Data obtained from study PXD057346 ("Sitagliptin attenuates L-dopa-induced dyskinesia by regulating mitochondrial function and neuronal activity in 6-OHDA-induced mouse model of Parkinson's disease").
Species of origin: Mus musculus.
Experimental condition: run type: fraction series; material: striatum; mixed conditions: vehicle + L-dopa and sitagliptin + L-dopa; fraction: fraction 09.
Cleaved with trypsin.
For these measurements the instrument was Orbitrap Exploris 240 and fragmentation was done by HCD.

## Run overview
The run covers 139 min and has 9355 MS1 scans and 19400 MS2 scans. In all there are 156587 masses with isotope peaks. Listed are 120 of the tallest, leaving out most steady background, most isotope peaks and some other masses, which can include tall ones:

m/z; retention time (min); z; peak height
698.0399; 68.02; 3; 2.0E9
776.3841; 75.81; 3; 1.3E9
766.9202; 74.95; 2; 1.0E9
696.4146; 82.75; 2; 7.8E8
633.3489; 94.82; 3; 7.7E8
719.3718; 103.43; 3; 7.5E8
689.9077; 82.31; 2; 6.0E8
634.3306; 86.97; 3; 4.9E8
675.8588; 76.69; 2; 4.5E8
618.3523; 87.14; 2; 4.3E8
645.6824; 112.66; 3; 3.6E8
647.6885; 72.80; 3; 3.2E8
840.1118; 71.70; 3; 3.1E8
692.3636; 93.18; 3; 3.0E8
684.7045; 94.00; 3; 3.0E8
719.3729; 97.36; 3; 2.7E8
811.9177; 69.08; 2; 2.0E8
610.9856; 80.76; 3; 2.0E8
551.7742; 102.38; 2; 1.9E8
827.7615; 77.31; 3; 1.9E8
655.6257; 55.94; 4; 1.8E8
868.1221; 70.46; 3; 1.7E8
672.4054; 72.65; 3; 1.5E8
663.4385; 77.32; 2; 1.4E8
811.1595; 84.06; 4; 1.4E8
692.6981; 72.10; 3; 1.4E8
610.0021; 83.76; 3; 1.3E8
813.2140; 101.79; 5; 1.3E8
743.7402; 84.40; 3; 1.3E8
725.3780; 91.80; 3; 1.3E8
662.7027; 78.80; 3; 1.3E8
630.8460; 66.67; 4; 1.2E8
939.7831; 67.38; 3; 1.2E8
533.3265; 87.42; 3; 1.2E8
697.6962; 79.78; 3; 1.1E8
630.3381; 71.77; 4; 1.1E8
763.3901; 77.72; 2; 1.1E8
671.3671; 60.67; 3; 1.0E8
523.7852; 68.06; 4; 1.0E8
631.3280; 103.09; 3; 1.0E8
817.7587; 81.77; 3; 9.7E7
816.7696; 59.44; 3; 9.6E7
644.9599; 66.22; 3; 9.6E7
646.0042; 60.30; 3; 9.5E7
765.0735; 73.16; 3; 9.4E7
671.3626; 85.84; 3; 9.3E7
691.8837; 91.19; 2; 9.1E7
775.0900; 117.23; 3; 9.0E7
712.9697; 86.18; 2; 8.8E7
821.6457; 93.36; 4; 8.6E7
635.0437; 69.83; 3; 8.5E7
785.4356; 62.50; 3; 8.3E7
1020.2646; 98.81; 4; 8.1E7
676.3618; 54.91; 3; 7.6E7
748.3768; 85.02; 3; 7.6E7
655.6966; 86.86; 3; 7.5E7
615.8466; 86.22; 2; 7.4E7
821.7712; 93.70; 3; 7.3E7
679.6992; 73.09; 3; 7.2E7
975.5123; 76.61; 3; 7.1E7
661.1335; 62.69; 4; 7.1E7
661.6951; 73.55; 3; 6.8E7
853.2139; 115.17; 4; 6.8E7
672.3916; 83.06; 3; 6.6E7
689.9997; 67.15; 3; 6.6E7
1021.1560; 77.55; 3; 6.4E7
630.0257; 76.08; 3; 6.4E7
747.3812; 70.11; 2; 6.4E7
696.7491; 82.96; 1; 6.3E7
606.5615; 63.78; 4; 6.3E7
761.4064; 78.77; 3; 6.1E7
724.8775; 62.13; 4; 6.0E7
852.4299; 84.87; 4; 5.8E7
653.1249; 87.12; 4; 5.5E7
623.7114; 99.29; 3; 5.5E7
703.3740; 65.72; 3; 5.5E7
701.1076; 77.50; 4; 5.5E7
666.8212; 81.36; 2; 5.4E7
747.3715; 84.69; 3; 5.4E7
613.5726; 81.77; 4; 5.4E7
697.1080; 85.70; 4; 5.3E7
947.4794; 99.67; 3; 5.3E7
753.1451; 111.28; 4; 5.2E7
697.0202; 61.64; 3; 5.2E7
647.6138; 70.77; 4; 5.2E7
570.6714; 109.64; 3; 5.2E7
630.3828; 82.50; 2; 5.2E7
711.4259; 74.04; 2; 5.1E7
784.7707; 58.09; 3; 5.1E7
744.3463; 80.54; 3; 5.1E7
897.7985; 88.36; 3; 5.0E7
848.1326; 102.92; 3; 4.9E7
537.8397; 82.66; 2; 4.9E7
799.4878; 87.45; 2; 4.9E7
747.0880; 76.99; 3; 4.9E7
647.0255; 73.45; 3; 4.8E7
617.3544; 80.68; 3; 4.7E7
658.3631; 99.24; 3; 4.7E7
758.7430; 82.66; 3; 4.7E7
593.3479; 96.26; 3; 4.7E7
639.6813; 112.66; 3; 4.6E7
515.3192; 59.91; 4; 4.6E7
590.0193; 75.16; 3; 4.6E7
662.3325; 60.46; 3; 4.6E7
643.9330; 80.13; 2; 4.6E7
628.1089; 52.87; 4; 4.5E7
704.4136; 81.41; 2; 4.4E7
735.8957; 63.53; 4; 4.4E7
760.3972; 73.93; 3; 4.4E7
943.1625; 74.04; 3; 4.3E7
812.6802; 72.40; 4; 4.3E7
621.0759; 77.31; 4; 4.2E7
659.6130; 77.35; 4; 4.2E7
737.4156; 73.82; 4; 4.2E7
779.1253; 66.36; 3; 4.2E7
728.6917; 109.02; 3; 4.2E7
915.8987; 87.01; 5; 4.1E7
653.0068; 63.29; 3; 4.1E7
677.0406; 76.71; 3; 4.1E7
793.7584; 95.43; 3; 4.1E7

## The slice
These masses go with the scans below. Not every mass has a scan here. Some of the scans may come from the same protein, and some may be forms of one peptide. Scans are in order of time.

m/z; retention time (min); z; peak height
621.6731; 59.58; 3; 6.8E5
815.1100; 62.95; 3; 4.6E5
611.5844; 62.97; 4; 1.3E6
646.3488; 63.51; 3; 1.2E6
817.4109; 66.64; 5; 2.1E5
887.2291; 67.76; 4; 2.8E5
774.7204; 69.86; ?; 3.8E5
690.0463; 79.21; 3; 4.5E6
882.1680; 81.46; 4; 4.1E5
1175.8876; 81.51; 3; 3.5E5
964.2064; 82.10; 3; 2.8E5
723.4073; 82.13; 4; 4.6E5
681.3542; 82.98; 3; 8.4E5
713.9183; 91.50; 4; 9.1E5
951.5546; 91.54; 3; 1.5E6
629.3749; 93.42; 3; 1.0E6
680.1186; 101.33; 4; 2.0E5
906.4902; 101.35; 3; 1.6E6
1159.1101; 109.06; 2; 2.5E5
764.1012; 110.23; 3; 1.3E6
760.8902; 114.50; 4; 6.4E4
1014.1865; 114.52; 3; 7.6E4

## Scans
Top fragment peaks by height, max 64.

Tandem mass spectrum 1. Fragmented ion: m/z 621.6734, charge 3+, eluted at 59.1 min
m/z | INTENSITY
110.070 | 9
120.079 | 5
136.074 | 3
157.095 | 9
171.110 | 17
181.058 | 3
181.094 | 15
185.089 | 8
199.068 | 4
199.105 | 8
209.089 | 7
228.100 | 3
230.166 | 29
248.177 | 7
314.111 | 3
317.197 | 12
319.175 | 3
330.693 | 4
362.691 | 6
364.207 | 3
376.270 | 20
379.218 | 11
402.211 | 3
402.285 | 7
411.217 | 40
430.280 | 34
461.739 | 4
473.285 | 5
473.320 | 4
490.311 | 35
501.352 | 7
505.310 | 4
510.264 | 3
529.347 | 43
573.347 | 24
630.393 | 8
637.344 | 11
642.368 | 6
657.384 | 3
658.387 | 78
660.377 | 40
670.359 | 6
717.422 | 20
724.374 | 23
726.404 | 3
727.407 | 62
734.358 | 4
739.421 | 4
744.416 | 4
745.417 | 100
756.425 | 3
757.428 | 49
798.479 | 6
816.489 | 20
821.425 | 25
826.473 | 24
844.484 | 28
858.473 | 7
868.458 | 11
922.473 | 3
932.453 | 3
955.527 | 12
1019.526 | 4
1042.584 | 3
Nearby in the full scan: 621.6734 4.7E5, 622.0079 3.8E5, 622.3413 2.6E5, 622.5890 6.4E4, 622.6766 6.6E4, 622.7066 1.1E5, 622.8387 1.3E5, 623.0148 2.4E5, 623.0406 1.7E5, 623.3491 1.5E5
Best candidate: (tmt)-SLVESVPTPSM(ox)NK(tmt) (almost certain)
Annotated peaks: 376.270 is y1 +K(tmt), 490.311 is y2 +N, 637.344 is y3 +M(ox), 319.175 is y3++, 724.374 is y4 +S, 362.691 is y4++, 821.425 is y5 +P, 411.217 is y5++, 922.473 is y6 +T, 461.739 is y6++, 1019.526 is y7 +P, 510.264 is y7++, 317.197 is b1 +(tmt)-S, 430.280 is b2 +L, 529.347 is b3 +V, 658.387 is b4 +E, 745.417 is b5 +S, 844.484 is b6 +V, 1042.584 is b8 +PT, 473.285 is y2-NH3, 573.347 is y3-CH4SO, 660.377 is y4-CH4SO, 330.693 is y4-CH4SO++, 757.428 is y5-CH4SO, 379.218 is y5-CH4SO++, 402.211 is y5-H2O++, 858.473 is y6-CH4SO, 955.527 is y7-CH4SO, 727.407 is b5-H2O, 826.473 is b6-H2O, 402.285 is a2, 501.352 is a3, 630.393 is a4, 717.422 is a5, 816.489 is a6, 157.095 is int(PS-CO), 171.110 is int(PT-CO), 181.094 is int(PT-H2O), 185.089 is int(PS), 199.105 is int(PT), 230.166 is tag ion

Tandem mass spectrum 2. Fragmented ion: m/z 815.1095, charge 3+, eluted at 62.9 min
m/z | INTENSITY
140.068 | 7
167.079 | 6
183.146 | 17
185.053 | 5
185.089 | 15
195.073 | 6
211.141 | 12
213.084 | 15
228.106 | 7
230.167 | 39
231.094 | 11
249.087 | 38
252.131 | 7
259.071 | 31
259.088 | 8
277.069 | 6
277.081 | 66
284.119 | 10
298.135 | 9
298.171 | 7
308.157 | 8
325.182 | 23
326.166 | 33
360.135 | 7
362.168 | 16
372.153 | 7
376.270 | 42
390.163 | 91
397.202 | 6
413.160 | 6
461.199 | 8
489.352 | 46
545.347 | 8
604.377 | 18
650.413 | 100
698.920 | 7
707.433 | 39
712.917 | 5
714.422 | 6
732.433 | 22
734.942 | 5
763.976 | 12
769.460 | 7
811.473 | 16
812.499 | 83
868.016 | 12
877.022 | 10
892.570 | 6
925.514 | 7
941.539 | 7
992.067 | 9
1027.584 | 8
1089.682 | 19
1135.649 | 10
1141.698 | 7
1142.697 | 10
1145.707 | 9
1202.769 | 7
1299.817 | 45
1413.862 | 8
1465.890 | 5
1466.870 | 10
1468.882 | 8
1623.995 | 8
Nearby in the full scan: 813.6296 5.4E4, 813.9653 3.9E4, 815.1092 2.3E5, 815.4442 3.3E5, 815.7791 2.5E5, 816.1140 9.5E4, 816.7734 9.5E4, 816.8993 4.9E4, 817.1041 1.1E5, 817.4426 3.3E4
Best candidate: M(ox)EIATEEPLNPIK(tmt)QDIK(tmt) (almost certain)
Annotated peaks: 376.270 is y1 +K(tmt), 489.352 is y2 +I, 604.377 is y3 +D, 732.433 is y4 +Q, 1089.682 is y5 +K(tmt), 545.347 is y5++, 1202.769 is y6 +I, 1299.817 is y7 +P, 650.413 is y7++, 1413.862 is y8 +N, 707.433 is y8++, 763.976 is y9++ +L, 1623.995 is y10 +P, 812.499 is y10++, 877.022 is y11++ +E, 941.539 is y12++ +E, 992.067 is y13++ +T, 1027.584 is y14++ +A, 277.081 is b2 +M(ox)E, 390.163 is b3 +I, 461.199 is b4 +A, 714.422 is y4-H2O, 698.920 is y8-NH3++, 868.016 is y11-H2O++, 213.084 is b2-CH4SO, 259.071 is b2-H2O, 326.166 is b3-CH4SO, 372.153 is b3-H2O, 397.202 is b4-CH4SO, 249.087 is a2, 362.168 is a3, 183.146 is int(PL-CO), 211.141 is int(PL), 231.094 is int(TE), 259.088 is int(EE), 325.182 is int(PLN), 360.135 is int(TEE), 811.473 is int(PIK(tmt)QD), 892.570 is int(PLNPIK(tmt)), 230.167 is tag ion

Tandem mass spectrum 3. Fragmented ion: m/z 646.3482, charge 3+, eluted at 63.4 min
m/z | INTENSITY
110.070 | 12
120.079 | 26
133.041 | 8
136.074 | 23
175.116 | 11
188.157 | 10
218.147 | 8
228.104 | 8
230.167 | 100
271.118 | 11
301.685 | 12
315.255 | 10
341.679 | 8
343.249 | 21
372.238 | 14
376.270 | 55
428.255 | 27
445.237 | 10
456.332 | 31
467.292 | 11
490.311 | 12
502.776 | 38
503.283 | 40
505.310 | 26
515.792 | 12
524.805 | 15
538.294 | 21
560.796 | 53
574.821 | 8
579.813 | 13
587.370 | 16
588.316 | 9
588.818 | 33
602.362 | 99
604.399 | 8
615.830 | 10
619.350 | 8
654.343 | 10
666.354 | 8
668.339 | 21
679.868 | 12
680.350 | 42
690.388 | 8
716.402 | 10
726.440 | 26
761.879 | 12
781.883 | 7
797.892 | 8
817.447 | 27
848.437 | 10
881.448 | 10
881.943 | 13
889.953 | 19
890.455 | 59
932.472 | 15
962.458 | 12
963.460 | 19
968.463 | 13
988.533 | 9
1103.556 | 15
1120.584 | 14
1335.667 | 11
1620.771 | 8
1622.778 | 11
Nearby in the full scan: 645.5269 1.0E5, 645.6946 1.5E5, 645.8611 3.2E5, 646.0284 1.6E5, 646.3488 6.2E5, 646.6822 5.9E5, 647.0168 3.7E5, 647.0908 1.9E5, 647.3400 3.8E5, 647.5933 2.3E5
Best candidate: (tmt)-LIMRFDDTNPEK(tmt) (almost certain)
Annotated peaks: 376.270 is y1 +K(tmt), 505.310 is y2 +E, 602.362 is y3 +P, 301.685 is y3++, 716.402 is y4 +N, 817.447 is y5 +T, 932.472 is y6 +D, 797.892 is y11++, 343.249 is b1 +(tmt)-L, 456.332 is b2 +I, 587.370 is b3 +M, 372.238 is b4++ +R, 503.283 is b6++ +FD, 1120.584 is b7 +D, 560.796 is b7++, 1335.667 is b9 +TN, 668.339 is b9++, 726.440 is b4-NH3, 988.533 is b6-NH3, 1103.556 is b7-NH3, 315.255 is a1, 120.079 is immonium F, 230.167 is tag ion

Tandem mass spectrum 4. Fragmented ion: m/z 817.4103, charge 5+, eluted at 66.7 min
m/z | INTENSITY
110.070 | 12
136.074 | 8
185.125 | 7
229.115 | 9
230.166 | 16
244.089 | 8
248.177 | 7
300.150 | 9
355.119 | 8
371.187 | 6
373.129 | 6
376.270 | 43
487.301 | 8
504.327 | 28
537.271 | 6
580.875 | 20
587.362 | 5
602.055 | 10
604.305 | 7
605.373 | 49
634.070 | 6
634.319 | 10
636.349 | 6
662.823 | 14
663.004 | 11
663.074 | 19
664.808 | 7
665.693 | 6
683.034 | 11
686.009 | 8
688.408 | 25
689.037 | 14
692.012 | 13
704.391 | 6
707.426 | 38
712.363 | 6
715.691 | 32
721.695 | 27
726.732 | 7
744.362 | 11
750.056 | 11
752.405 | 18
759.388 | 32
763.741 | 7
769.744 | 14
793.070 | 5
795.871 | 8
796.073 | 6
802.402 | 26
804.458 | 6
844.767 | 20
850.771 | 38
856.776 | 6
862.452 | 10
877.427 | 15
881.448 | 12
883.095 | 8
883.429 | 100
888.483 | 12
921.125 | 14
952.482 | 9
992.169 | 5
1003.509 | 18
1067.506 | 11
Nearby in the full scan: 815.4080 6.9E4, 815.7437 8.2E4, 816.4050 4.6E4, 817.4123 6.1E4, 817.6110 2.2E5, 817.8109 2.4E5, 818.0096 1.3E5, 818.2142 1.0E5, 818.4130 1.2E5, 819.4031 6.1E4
Best candidate: (tmt)-K(tmt)K(tmt)SEPSS(ph)PDHGSSAIEQDLAALDAEM(ox)TQK(tmt) (highly likely); else (tmt)-K(tmt)K(tmt)SEPS(ph)SPDHGSSAIEQDLAALDAEM(ox)TQK(tmt) (less likely)
Annotated peaks (best match): 376.270 is y1 +K(tmt), 504.327 is y2 +Q, 605.373 is y3 +T, 752.405 is y4 +M(ox), 881.448 is y5 +E, 952.482 is y6 +A, 1067.506 is y7 +D, 580.875 is b4++, 862.452 is b9++, 721.695 is b14+++, 759.388 is b15+++ +I, 802.402 is b16+++ +E, 883.429 is b18+++ +QD, 921.125 is b19+++ +L, 487.301 is y2-NH3, 587.362 is y3-H2O, 688.408 is y4-CH4SO, 888.483 is y6-CH4SO, 1003.509 is y7-CH4SO, 707.426 is b7-H3PO4++, 185.125 is int(AI), 229.115 is int(DL), 244.089 is int(QD), 300.150 is int(DLA), 355.119 is int(EQD-H2O), 371.187 is int(IEQ), 373.129 is int(EQD), 110.070 is immonium H, 230.166 is tag ion

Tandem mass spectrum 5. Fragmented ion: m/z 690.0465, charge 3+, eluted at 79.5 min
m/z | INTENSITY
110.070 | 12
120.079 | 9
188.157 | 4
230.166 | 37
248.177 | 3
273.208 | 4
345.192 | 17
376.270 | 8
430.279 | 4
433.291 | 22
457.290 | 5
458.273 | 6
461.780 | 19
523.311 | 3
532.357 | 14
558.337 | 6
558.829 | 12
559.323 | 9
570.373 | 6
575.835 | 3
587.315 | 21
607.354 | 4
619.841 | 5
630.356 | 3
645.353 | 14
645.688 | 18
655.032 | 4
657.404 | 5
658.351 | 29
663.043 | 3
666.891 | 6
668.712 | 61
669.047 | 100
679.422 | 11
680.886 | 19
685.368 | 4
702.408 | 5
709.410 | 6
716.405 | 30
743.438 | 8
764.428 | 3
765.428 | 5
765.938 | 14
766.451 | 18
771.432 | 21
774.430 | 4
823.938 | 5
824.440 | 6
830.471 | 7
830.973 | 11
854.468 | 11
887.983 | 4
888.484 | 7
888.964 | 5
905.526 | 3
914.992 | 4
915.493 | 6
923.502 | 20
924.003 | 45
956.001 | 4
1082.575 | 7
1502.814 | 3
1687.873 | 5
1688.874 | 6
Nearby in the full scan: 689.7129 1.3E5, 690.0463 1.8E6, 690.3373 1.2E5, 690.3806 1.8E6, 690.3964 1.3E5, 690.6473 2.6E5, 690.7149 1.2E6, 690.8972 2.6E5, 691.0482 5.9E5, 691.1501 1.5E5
Best candidate: (tmt)-DLEALM(ox)LDRSFVGK(tmt) (almost certain)
Annotated peaks: 376.270 is y1 +K(tmt), 433.291 is y2 +G, 532.357 is y3 +V, 679.422 is y4 +F, 766.451 is y5 +S, 461.780 is y6++ +R, 575.835 is y8++ +LD, 345.192 is b1 +(tmt)-D, 458.273 is b2 +L, 587.315 is b3 +E, 658.351 is b4 +A, 771.432 is b5 +L, 905.526 is y6-NH3, 854.468 is b6-CH4SO, 1082.575 is b8-CH4SO, 430.279 is a2, 559.323 is a3, 630.356 is a4, 743.438 is a5, 668.712 is parent-CH4SO+++, 120.079 is immonium F, 230.166 is tag ion, 669.047 is parent-CH4SO+++ M+1

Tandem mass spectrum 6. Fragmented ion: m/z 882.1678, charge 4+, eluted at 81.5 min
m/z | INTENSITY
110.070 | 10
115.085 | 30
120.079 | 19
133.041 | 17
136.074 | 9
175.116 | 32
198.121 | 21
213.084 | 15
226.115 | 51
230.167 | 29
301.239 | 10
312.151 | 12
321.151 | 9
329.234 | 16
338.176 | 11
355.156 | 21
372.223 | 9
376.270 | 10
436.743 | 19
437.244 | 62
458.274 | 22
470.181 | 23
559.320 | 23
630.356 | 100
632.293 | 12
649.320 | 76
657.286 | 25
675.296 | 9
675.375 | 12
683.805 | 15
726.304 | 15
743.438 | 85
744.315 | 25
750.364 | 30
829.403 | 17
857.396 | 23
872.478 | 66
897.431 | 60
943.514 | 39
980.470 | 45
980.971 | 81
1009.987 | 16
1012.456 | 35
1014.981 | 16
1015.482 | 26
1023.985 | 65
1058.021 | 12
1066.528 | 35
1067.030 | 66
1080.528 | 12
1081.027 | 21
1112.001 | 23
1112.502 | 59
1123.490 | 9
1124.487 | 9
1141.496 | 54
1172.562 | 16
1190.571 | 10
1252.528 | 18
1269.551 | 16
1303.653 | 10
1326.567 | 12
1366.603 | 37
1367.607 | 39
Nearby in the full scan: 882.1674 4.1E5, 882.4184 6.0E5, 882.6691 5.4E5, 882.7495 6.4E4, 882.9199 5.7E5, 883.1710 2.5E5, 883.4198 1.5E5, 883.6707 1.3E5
Best candidate: (tmt)-VETALEAC(cam)SLPSSRNDSIPQEDFTPDVYR (almost certain)
Annotated peaks: 175.116 is y1 +R, 338.176 is y2 +Y, 437.244 is y3 +V, 649.320 is y5 +PD, 750.364 is y6 +T, 897.431 is y7 +F, 1012.456 is y8 +D, 1141.496 is y9 +E, 1269.551 is y10 +Q, 1366.603 is y11 +P, 683.805 is y11++, 1112.001 is y19++, 329.234 is b1 +(tmt)-V, 458.274 is b2 +E, 559.320 is b3 +T, 630.356 is b4 +A, 743.438 is b5 +L, 872.478 is b6 +E, 943.514 is b7 +A, 1190.571 is b9 +C(cam)S, 1303.653 is b10 +L, 980.470 is b16++, 1023.985 is b17++ +S, 1080.528 is b18++ +I, 321.151 is y2-NH3, 632.293 is y5-NH3, 1123.490 is y9-H2O, 1252.528 is y10-NH3, 675.296 is y11-NH3++, 1172.562 is b9-H2O, 1014.981 is b17-H2O++, 301.239 is a1, 198.121 is int(PQ-CO), 213.084 is int(PD), 226.115 is int(PQ), 312.151 is int(PDV), 355.156 is int(PQE), 470.181 is int(PQED), 657.286 is int(PSSRND), 120.079 is immonium F, 133.041 is immonium C(cam), 136.074 is immonium Y, 230.167 is tag ion, 980.971 is b16++ M+1, 1015.482 is b17-H2O++ M+1, 1081.027 is b18++ M+1, 1112.502 is y19++ M+1, 1124.487 is y9-H2O M+1, 1367.607 is y11 M+1

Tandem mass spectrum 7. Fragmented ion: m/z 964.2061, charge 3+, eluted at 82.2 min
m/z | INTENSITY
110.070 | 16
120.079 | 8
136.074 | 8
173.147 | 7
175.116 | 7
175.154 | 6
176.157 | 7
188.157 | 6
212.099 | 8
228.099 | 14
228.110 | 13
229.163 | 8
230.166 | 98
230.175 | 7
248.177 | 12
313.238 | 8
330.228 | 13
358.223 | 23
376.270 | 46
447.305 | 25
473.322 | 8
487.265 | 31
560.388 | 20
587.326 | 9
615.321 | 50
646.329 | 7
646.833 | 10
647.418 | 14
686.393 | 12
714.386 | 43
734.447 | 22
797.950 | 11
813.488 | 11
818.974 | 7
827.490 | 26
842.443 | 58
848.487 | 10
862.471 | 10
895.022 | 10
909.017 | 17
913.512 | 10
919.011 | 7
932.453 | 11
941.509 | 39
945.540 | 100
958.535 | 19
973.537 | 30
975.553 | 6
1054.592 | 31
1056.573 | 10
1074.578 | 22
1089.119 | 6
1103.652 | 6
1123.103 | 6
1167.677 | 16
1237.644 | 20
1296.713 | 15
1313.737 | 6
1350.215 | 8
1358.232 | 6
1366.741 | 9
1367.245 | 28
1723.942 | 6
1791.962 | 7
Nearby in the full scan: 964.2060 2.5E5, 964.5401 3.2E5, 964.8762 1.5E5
Best candidate: (tmt)-QEQVQVLIEK(tmt)YEPNSSLAK(tmt) (almost certain)
Annotated peaks: 376.270 is y1 +K(tmt), 447.305 is y2 +A, 560.388 is y3 +L, 647.418 is y4 +S, 734.447 is y5 +S, 848.487 is y6 +N, 945.540 is y7 +P, 1074.578 is y8 +E, 1237.644 is y9 +Y, 797.950 is y10++ +K(tmt), 1723.942 is y11 +E, 862.471 is y11++, 919.011 is y12++ +I, 975.553 is y13++ +L, 1089.119 is y15++ +QV, 358.223 is b1 +(tmt)-Q, 487.265 is b2 +E, 615.321 is b3 +Q, 714.386 is b4 +V, 842.443 is b5 +Q, 941.509 is b6 +V, 1054.592 is b7 +L, 1167.677 is b8 +I, 1296.713 is b9 +E, 827.490 is b10++ +K(tmt), 909.017 is b11++ +Y, 973.537 is b12++ +E, 1056.573 is y8-H2O, 818.974 is b10-NH3++, 330.228 is a1, 587.326 is a3, 686.393 is a4, 913.512 is a6, 958.535 is parent-NH3+++, 212.099 is int(PN), 136.074 is immonium Y, 230.166 is tag ion

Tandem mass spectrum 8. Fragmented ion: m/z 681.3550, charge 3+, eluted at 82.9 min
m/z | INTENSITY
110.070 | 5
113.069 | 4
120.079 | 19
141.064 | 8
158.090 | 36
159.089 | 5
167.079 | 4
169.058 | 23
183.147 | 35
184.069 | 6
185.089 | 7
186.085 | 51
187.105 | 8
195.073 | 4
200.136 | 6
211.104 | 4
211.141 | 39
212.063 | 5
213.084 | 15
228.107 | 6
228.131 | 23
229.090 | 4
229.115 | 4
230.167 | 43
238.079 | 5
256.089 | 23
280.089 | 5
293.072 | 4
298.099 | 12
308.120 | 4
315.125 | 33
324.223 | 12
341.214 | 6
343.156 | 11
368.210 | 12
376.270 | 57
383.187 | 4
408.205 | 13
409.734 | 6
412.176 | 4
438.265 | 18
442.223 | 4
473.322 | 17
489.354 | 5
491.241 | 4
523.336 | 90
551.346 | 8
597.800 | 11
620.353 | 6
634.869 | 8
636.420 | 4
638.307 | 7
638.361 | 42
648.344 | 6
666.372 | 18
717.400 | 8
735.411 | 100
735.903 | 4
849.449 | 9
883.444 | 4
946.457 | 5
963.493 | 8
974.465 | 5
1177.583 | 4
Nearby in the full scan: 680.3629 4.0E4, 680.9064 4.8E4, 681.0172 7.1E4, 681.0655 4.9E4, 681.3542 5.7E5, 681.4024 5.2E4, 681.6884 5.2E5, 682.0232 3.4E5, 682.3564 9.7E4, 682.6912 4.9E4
Best candidate: NAEPLINLDVNNPDFK(tmt) (almost certain)
Annotated peaks: 376.270 is y1 +K(tmt), 523.336 is y2 +F, 638.361 is y3 +D, 735.411 is y4 +P, 368.210 is y4++, 849.449 is y5 +N, 963.493 is y6 +N, 1177.583 is y8 +DV, 186.085 is b2 +NA, 315.125 is b3 +E, 412.176 is b4 +P, 620.353 is y3-H2O, 717.400 is y4-H2O, 169.058 is b2-NH3, 298.099 is b3-NH3, 158.090 is a2, 183.147 is int(PL-CO), 185.089 is int(PD-CO), 200.136 is int(IN-CO), 211.141 is int(PL), 213.084 is int(PD), 228.131 is int(IN), 229.090 is int(NN), 229.115 is int(LD), 324.223 is int(PLI), 341.214 is int(LIN), 343.156 is int(NLD), 438.265 is int(PLIN), 442.223 is int(NLDV), 551.346 is int(PLINL), 666.372 is int(PLINLD), 120.079 is immonium F, 230.167 is tag ion

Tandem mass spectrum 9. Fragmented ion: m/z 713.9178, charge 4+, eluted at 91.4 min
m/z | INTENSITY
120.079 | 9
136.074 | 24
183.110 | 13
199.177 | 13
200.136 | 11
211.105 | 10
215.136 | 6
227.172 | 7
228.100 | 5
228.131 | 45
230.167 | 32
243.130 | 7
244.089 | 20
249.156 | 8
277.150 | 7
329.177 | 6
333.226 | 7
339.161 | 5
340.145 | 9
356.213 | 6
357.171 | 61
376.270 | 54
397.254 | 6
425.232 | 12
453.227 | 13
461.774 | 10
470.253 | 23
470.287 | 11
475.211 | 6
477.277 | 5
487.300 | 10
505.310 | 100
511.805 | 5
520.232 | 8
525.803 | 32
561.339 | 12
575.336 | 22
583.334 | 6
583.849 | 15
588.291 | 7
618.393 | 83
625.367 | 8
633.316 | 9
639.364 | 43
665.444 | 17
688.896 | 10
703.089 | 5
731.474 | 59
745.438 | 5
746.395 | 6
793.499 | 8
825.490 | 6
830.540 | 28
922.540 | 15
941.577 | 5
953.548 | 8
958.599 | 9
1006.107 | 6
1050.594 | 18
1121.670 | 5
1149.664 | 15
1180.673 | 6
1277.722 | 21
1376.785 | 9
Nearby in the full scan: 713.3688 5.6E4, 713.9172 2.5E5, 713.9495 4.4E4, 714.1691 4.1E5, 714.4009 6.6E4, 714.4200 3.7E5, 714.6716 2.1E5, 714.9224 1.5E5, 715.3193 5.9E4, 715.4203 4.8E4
Best candidate: LNEILYPPLK(tmt)QEQVQVLIEK(tmt) (almost certain)
Annotated peaks: 376.270 is y1 +K(tmt), 505.310 is y2 +E, 618.393 is y3 +I, 731.474 is y4 +L, 830.540 is y5 +V, 958.599 is y6 +Q, 703.089 is y14+++, 228.131 is b2 +LN, 357.171 is b3 +E, 470.253 is b4 +I, 583.334 is b5 +L, 746.395 is b6 +Y, 487.300 is y2-H2O, 941.577 is y6-NH3, 211.105 is b2-NH3, 339.161 is b3-H2O, 340.145 is b3-NH3, 453.227 is b4-NH3, 200.136 is a2, 329.177 is a3, 199.177 is int(IL-CO), 215.136 is int(EI-CO), 227.172 is int(IL), 243.130 is int(EI), 244.089 is int(NE), 249.156 is int(LY-CO), 277.150 is int(LY), 356.213 is int(EIL), 665.444 is int(PPLK(tmt)), 793.499 is int(PPLK(tmt)Q), 825.490 is int(PLK(tmt)QE), 922.540 is int(PPLK(tmt)QE), 953.548 is int(PLK(tmt)QEQ), 136.074 is immonium Y, 230.167 is tag ion

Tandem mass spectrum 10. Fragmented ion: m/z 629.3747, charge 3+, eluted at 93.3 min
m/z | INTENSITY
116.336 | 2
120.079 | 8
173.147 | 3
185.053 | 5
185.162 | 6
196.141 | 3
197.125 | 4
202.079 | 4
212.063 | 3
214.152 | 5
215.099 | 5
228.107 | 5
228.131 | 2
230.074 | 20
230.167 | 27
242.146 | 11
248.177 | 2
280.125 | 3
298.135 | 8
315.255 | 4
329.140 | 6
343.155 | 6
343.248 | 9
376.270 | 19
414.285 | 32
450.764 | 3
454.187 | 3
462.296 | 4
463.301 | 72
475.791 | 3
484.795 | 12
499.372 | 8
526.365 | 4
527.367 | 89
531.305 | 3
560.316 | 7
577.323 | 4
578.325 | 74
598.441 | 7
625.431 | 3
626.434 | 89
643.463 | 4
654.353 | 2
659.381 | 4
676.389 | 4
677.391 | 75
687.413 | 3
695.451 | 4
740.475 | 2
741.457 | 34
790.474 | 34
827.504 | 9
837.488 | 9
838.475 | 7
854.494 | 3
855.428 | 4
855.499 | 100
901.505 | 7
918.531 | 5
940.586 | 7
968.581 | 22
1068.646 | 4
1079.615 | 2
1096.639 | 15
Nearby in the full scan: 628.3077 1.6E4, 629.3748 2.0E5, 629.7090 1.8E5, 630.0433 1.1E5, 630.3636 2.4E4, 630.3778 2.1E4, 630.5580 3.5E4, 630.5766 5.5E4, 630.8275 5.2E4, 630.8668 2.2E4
Best candidate: (tmt)-LALVN(deam)NLQIVDSK(tmt) (more likely than not); else (tmt)-LALVNN(deam)LQIVDSK(tmt) (less likely)
Annotated peaks (best match): 376.270 is y1 +K(tmt), 463.301 is y2 +S, 578.325 is y3 +D, 677.391 is y4 +V, 790.474 is y5 +I, 918.531 is y6 +Q, 343.248 is b1 +(tmt)-L, 414.285 is b2 +A, 527.367 is b3 +L, 626.434 is b4 +V, 741.457 is b5 +N(deam), 855.499 is b6 +N, 968.581 is b7 +L, 1096.639 is b8 +Q, 560.316 is y3-H2O, 659.381 is y4-H2O, 901.505 is y6-NH3, 450.764 is y6-H2O++, 837.488 is b6-H2O, 838.475 is b6-NH3, 1079.615 is b8-NH3, 315.255 is a1, 499.372 is a3, 598.441 is a4, 827.504 is a6, 940.586 is a7, 1068.646 is a8, 202.079 is int(N(deam)N-CO), 214.152 is int(LQ-CO), 215.099 is int(VN(deam)), 228.131 is int(NL), 230.074 is int(N(deam)N), 242.146 is int(LQ), 329.140 is int(VN(deam)N), 343.155 is int(N(deam)NL), 230.167 is tag ion

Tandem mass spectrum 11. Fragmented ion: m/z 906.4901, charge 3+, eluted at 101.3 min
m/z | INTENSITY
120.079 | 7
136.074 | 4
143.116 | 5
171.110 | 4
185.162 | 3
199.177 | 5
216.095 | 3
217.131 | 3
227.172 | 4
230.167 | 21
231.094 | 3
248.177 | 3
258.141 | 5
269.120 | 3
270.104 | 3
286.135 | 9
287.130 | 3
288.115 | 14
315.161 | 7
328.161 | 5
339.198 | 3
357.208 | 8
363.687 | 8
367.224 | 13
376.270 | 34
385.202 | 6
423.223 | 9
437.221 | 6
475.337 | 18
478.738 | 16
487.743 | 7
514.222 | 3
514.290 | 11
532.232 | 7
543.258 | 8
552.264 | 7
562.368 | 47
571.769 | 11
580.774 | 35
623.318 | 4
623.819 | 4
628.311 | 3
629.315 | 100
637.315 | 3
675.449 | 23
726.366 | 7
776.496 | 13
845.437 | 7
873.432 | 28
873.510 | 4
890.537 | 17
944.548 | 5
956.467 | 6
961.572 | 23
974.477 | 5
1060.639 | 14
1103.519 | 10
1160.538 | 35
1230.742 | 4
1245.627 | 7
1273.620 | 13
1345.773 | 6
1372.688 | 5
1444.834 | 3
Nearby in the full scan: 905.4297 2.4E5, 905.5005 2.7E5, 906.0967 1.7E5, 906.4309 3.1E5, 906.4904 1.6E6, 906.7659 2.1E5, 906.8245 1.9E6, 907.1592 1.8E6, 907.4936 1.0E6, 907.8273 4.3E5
Best candidate: (tmt)-HFDPFTEGIVDGIVANTLSVK(tmt) (almost certain)
Annotated peaks: 376.270 is y1 +K(tmt), 475.337 is y2 +V, 562.368 is y3 +S, 675.449 is y4 +L, 776.496 is y5 +T, 890.537 is y6 +N, 961.572 is y7 +A, 1060.639 is y8 +V, 1230.742 is y10 +GI, 1345.773 is y11 +D, 1444.834 is y12 +V, 367.224 is b1 +(tmt)-H, 514.290 is b2 +F, 629.315 is b3 +D, 315.161 is b3++, 726.366 is b4 +P, 363.687 is b4++, 873.432 is b5 +F, 437.221 is b5++, 974.477 is b6 +T, 487.743 is b6++, 1103.519 is b7 +E, 552.264 is b7++, 1160.538 is b8 +G, 580.774 is b8++, 1273.620 is b9 +I, 637.315 is b9++, 1372.688 is b10 +V, 873.510 is y6-NH3, 944.548 is y7-NH3, 956.467 is b6-H2O, 478.738 is b6-H2O++, 543.258 is b7-H2O++, 571.769 is b8-H2O++, 628.311 is b9-H2O++, 845.437 is a5, 1245.627 is a9, 143.116 is int(GI-CO), 171.110 is int(GI), 216.095 is int(NT), 231.094 is int(TE), 269.120 is int(ANT-H2O), 270.104 is int(TEG-H2O), 286.135 is int(DGI), 287.130 is int(ANT), 288.115 is int(TEG), 385.202 is int(GIVD), 532.232 is int(PFTEG), 120.079 is immonium F, 230.167 is tag ion

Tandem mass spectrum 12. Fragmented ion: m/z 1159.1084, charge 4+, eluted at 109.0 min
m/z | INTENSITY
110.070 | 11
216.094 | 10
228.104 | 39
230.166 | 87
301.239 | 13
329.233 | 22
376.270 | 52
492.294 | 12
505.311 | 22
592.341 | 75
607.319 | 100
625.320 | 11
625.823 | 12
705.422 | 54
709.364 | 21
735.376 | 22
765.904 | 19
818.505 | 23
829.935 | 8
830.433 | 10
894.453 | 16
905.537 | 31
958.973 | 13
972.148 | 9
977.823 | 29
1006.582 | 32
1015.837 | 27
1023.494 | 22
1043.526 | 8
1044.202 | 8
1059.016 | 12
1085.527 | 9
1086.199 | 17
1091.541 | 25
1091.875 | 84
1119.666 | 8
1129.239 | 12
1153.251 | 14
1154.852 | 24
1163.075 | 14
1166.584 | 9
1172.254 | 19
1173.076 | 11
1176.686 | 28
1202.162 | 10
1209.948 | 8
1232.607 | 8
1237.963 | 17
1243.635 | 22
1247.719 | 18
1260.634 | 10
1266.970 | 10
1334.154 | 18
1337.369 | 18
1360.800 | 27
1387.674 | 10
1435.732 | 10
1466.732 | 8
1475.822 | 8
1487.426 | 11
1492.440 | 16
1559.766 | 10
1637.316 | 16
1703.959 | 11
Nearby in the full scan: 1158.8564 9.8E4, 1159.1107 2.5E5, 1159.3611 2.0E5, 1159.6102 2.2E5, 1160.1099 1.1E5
Best candidate: (tmt)-VYDQPFRNPALQEEEALNNK(tmt)DNLDLAGLTSLLSEK(tmt) picked at isotope +1 (about even); else (tmt)-VYDQPFRNPALQEEEALN(deam)NK(tmt)DNLDLAGLTSLLSEK(tmt) (less likely); else (tmt)-VYDQPFRNPALQEEEALNNK(tmt)DN(deam)LDLAGLTSLLSEK(tmt) (less likely); else (tmt)-VYDQPFRNPALQEEEALNN(deam)K(tmt)DNLDLAGLTSLLSEK(tmt) (less likely)
Annotated peaks (best match): 376.270 is y1 +K(tmt), 505.311 is y2 +E, 592.341 is y3 +S, 705.422 is y4 +L, 818.505 is y5 +L, 905.537 is y6 +S, 1006.582 is y7 +T, 1119.666 is y8 +L, 1176.686 is y9 +G, 1247.719 is y10 +A, 1360.800 is y11 +L, 1475.822 is y12 +D, 1202.162 is y18++, 329.233 is b1 +(tmt)-V, 492.294 is b2 +Y, 607.319 is b3 +D, 735.376 is b4 +Q, 625.320 is b8++, 709.364 is b10++ +PA, 765.904 is b11++ +L, 829.935 is b12++ +Q, 894.453 is b13++ +E, 958.973 is b14++ +E, 1023.494 is b15++ +E, 1059.016 is b16++ +A, 1091.541 is b24+++, 1129.239 is b25+++ +L, 1232.607 is b8-NH3, 301.239 is a1, 230.166 is tag ion, 625.823 is b8++ M+1, 830.433 is b12++ M+1, 1091.875 is b24+++ M+1

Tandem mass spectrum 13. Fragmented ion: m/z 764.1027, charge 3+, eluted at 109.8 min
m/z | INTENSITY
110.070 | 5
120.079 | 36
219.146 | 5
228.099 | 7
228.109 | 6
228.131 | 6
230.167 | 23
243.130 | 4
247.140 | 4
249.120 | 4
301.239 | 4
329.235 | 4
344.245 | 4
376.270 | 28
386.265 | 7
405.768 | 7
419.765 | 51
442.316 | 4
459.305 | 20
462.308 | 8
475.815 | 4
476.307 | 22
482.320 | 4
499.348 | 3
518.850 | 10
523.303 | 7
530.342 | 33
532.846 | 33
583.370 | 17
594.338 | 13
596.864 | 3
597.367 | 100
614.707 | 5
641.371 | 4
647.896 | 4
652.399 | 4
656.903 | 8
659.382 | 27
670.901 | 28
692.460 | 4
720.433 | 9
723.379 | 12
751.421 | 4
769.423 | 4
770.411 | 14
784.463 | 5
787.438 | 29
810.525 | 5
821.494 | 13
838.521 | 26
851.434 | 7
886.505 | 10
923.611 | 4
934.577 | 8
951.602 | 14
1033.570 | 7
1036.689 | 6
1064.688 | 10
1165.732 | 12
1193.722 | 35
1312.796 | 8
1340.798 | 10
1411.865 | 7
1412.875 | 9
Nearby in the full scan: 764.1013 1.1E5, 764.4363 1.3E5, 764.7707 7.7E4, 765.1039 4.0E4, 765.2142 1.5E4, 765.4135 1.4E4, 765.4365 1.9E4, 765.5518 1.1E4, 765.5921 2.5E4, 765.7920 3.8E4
Best candidate: (tmt)-RLPLEILEFVQEAM(ox)K(tmt) (almost certain)
Annotated peaks: 376.270 is y1 +K(tmt), 523.303 is y2 +M(ox), 594.338 is y3 +A, 723.379 is y4 +E, 851.434 is y5 +Q, 386.265 is b1 +(tmt)-R, 499.348 is b2 +L, 838.521 is b5 +PLE, 419.765 is b5++, 951.602 is b6 +I, 476.307 is b6++, 1064.688 is b7 +L, 532.846 is b7++, 1193.722 is b8 +E, 597.367 is b8++, 1340.798 is b9 +F, 670.901 is b9++, 720.433 is b10++ +V, 784.463 is b11++ +Q, 459.305 is y2-CH4SO, 530.342 is y3-CH4SO, 659.382 is y4-CH4SO, 787.438 is y5-CH4SO, 886.505 is y6-CH4SO, 1033.570 is y7-CH4SO, 482.320 is b2-NH3, 692.460 is b4-NH3, 821.494 is b5-NH3, 934.577 is b6-NH3, 810.525 is a5, 923.611 is a6, 1036.689 is a7, 1165.732 is a8, 1312.796 is a9, 219.146 is int(FV-CO), 228.131 is int(VQ), 243.130 is int(LE), 247.140 is int(FV), 120.079 is immonium F, 230.167 is tag ion

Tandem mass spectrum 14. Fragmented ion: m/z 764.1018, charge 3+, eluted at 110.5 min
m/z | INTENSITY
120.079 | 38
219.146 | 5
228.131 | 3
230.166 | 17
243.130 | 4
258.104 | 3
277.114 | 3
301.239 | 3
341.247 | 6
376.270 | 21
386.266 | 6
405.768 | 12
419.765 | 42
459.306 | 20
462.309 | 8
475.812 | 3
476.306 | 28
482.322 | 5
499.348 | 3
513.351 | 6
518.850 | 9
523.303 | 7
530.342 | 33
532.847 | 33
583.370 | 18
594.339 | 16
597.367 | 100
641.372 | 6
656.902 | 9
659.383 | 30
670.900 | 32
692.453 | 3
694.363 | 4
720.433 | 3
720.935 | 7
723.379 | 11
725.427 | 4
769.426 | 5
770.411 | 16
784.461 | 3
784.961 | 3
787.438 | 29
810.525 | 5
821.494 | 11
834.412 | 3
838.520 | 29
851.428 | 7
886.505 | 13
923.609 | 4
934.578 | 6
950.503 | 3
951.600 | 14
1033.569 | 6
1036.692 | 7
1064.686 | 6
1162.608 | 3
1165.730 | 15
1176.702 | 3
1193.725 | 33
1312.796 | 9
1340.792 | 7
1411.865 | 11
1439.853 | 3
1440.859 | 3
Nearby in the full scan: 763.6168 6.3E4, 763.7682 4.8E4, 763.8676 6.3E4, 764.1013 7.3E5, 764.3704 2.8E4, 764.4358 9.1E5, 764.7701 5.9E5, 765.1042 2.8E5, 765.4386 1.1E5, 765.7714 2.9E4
Same precursor as scan 13. Shared peaks include that scan's b9++, b10++, b11++, y1, y2, y3, y4 and y5.
Best candidate: (tmt)-RLPLEILEFVQEAM(ox)K(tmt) (almost certain)
Annotated peaks: 376.270 is y1 +K(tmt), 523.303 is y2 +M(ox), 594.339 is y3 +A, 723.379 is y4 +E, 851.428 is y5 +Q, 950.503 is y6 +V, 386.266 is b1 +(tmt)-R, 499.348 is b2 +L, 838.520 is b5 +PLE, 419.765 is b5++, 951.600 is b6 +I, 476.306 is b6++, 1064.686 is b7 +L, 532.847 is b7++, 1193.725 is b8 +E, 597.367 is b8++, 1340.792 is b9 +F, 670.900 is b9++, 1439.853 is b10 +V, 720.433 is b10++, 784.461 is b11++ +Q, 459.306 is y2-CH4SO, 530.342 is y3-CH4SO, 659.383 is y4-CH4SO, 787.438 is y5-CH4SO, 834.412 is y5-NH3, 886.505 is y6-CH4SO, 1033.569 is y7-CH4SO, 1162.608 is y8-CH4SO, 482.322 is b2-NH3, 692.453 is b4-NH3, 821.494 is b5-NH3, 934.578 is b6-NH3, 1176.702 is b8-NH3, 810.525 is a5, 923.609 is a6, 1036.692 is a7, 1165.730 is a8, 1312.796 is a9, 1411.865 is a10, 228.131 is int(VQ), 243.130 is int(LE), 258.104 is int(QE), 277.114 is int(EF), 120.079 is immonium F, 230.166 is tag ion, 784.961 is b11++ M+1, 1440.859 is b10 M+1

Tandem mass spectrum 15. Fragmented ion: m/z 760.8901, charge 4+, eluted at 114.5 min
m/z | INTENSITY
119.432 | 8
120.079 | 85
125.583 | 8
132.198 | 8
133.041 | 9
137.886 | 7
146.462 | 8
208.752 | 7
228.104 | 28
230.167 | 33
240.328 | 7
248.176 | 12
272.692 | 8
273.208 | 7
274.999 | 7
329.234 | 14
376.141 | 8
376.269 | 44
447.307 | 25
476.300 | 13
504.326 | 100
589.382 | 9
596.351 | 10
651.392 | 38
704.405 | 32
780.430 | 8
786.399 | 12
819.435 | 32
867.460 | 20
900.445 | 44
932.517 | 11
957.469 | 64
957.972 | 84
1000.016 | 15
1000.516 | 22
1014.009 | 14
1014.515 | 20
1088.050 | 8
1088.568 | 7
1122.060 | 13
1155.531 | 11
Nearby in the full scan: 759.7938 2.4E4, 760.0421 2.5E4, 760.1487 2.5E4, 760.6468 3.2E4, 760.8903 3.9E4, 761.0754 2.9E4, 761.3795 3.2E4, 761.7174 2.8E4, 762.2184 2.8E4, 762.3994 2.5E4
Best candidate: (tmt)-VFLN(deam)N(deam)LC(cam)PRPEIDNIFSEFGAK(tmt) (almost certain)
Annotated peaks: 376.269 is y1 +K(tmt), 447.307 is y2 +A, 504.326 is y3 +G, 651.392 is y4 +F, 780.430 is y5 +E, 867.460 is y6 +S, 329.234 is b1 +(tmt)-V, 476.300 is b2 +F, 589.382 is b3 +L, 704.405 is b4 +N(deam), 819.435 is b5 +N(deam), 932.517 is b6 +L, 786.399 is b11++, 900.445 is b13++ +ID, 957.469 is b14++ +N, 1014.009 is b15++ +I, 1122.060 is b17-H2O++, 120.079 is immonium F, 133.041 is immonium C(cam), 230.167 is tag ion, 957.972 is b14++ M+1, 1014.515 is b15++ M+1

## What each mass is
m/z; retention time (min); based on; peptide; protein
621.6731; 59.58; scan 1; (tmt)-SLVESVPTPSM(ox)NK(tmt); Ppa2
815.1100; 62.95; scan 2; M(ox)EIATEEPLNPIK(tmt)QDIK(tmt); Ppa2
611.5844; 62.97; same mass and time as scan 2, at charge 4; M(ox)EIATEEPLNPIK(tmt)QDIK(tmt); Ppa2
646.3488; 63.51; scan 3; (tmt)-LIMRFDDTNPEK(tmt); Eprs1
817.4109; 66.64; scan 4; (tmt)-K(tmt)K(tmt)SEPSS(ph)PDHGSSAIEQDLAALDAEM(ox)TQK(tmt) (site uncertain); Plcb1
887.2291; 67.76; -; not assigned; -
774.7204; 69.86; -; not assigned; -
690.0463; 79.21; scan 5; (tmt)-DLEALM(ox)LDRSFVGK(tmt); Pgm1
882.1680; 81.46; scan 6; (tmt)-VETALEAC(cam)SLPSSRNDSIPQEDFTPDVYR; Plcb1
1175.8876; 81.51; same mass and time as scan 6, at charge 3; (tmt)-VETALEAC(cam)SLPSSRNDSIPQEDFTPDVYR; Plcb1
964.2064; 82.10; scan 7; (tmt)-QEQVQVLIEK(tmt)YEPNSSLAK(tmt); Plcb1
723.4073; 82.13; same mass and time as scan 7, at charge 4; (tmt)-QEQVQVLIEK(tmt)YEPNSSLAK(tmt); Plcb1
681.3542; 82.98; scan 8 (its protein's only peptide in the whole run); NAEPLINLDVNNPDFK(tmt); RTRAF (rests on one peptide)
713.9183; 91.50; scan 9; LNEILYPPLK(tmt)QEQVQVLIEK(tmt); Plcb1
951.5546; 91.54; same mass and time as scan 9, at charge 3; LNEILYPPLK(tmt)QEQVQVLIEK(tmt); Plcb1
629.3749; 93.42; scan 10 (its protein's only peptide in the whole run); (tmt)-LALVN(deam)NLQIVDSK(tmt) (site uncertain); Relch (rests on one peptide)
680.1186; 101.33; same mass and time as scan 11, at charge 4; (tmt)-HFDPFTEGIVDGIVANTLSVK(tmt); Plcb1
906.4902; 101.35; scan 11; (tmt)-HFDPFTEGIVDGIVANTLSVK(tmt); Plcb1
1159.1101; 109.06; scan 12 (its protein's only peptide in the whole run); (tmt)-VYDQPFRNPALQEEEALNNK(tmt)DNLDLAGLTSLLSEK(tmt) picked at isotope +1 (modification uncertain); Stn1 (rests on one peptide)
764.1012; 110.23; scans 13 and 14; (tmt)-RLPLEILEFVQEAM(ox)K(tmt); Plcb1
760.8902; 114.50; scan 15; (tmt)-VFLN(deam)N(deam)LC(cam)PRPEIDNIFSEFGAK(tmt); Plcb1
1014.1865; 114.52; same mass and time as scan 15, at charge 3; (tmt)-VFLN(deam)N(deam)LC(cam)PRPEIDNIFSEFGAK(tmt); Plcb1

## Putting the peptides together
- Scans 1 and 2: 2 peptides of Inorganic pyrophosphatase 2, mitochondrial (Ppa2, Q91VM9). These scans cover residues 101-117 and 304-316 of its 330 residues.
- Scans 4, 6, 7, 9, 11, 13, 14 and 15: 7 peptides of 1-phosphatidylinositol 4,5-bisphosphate phosphodiesterase beta-1 (Plcb1, Q9Z1B3). These scans cover residues 185-235, 258-286, 661-681, 976-1004 and 1156-1170 of its 1216 residues.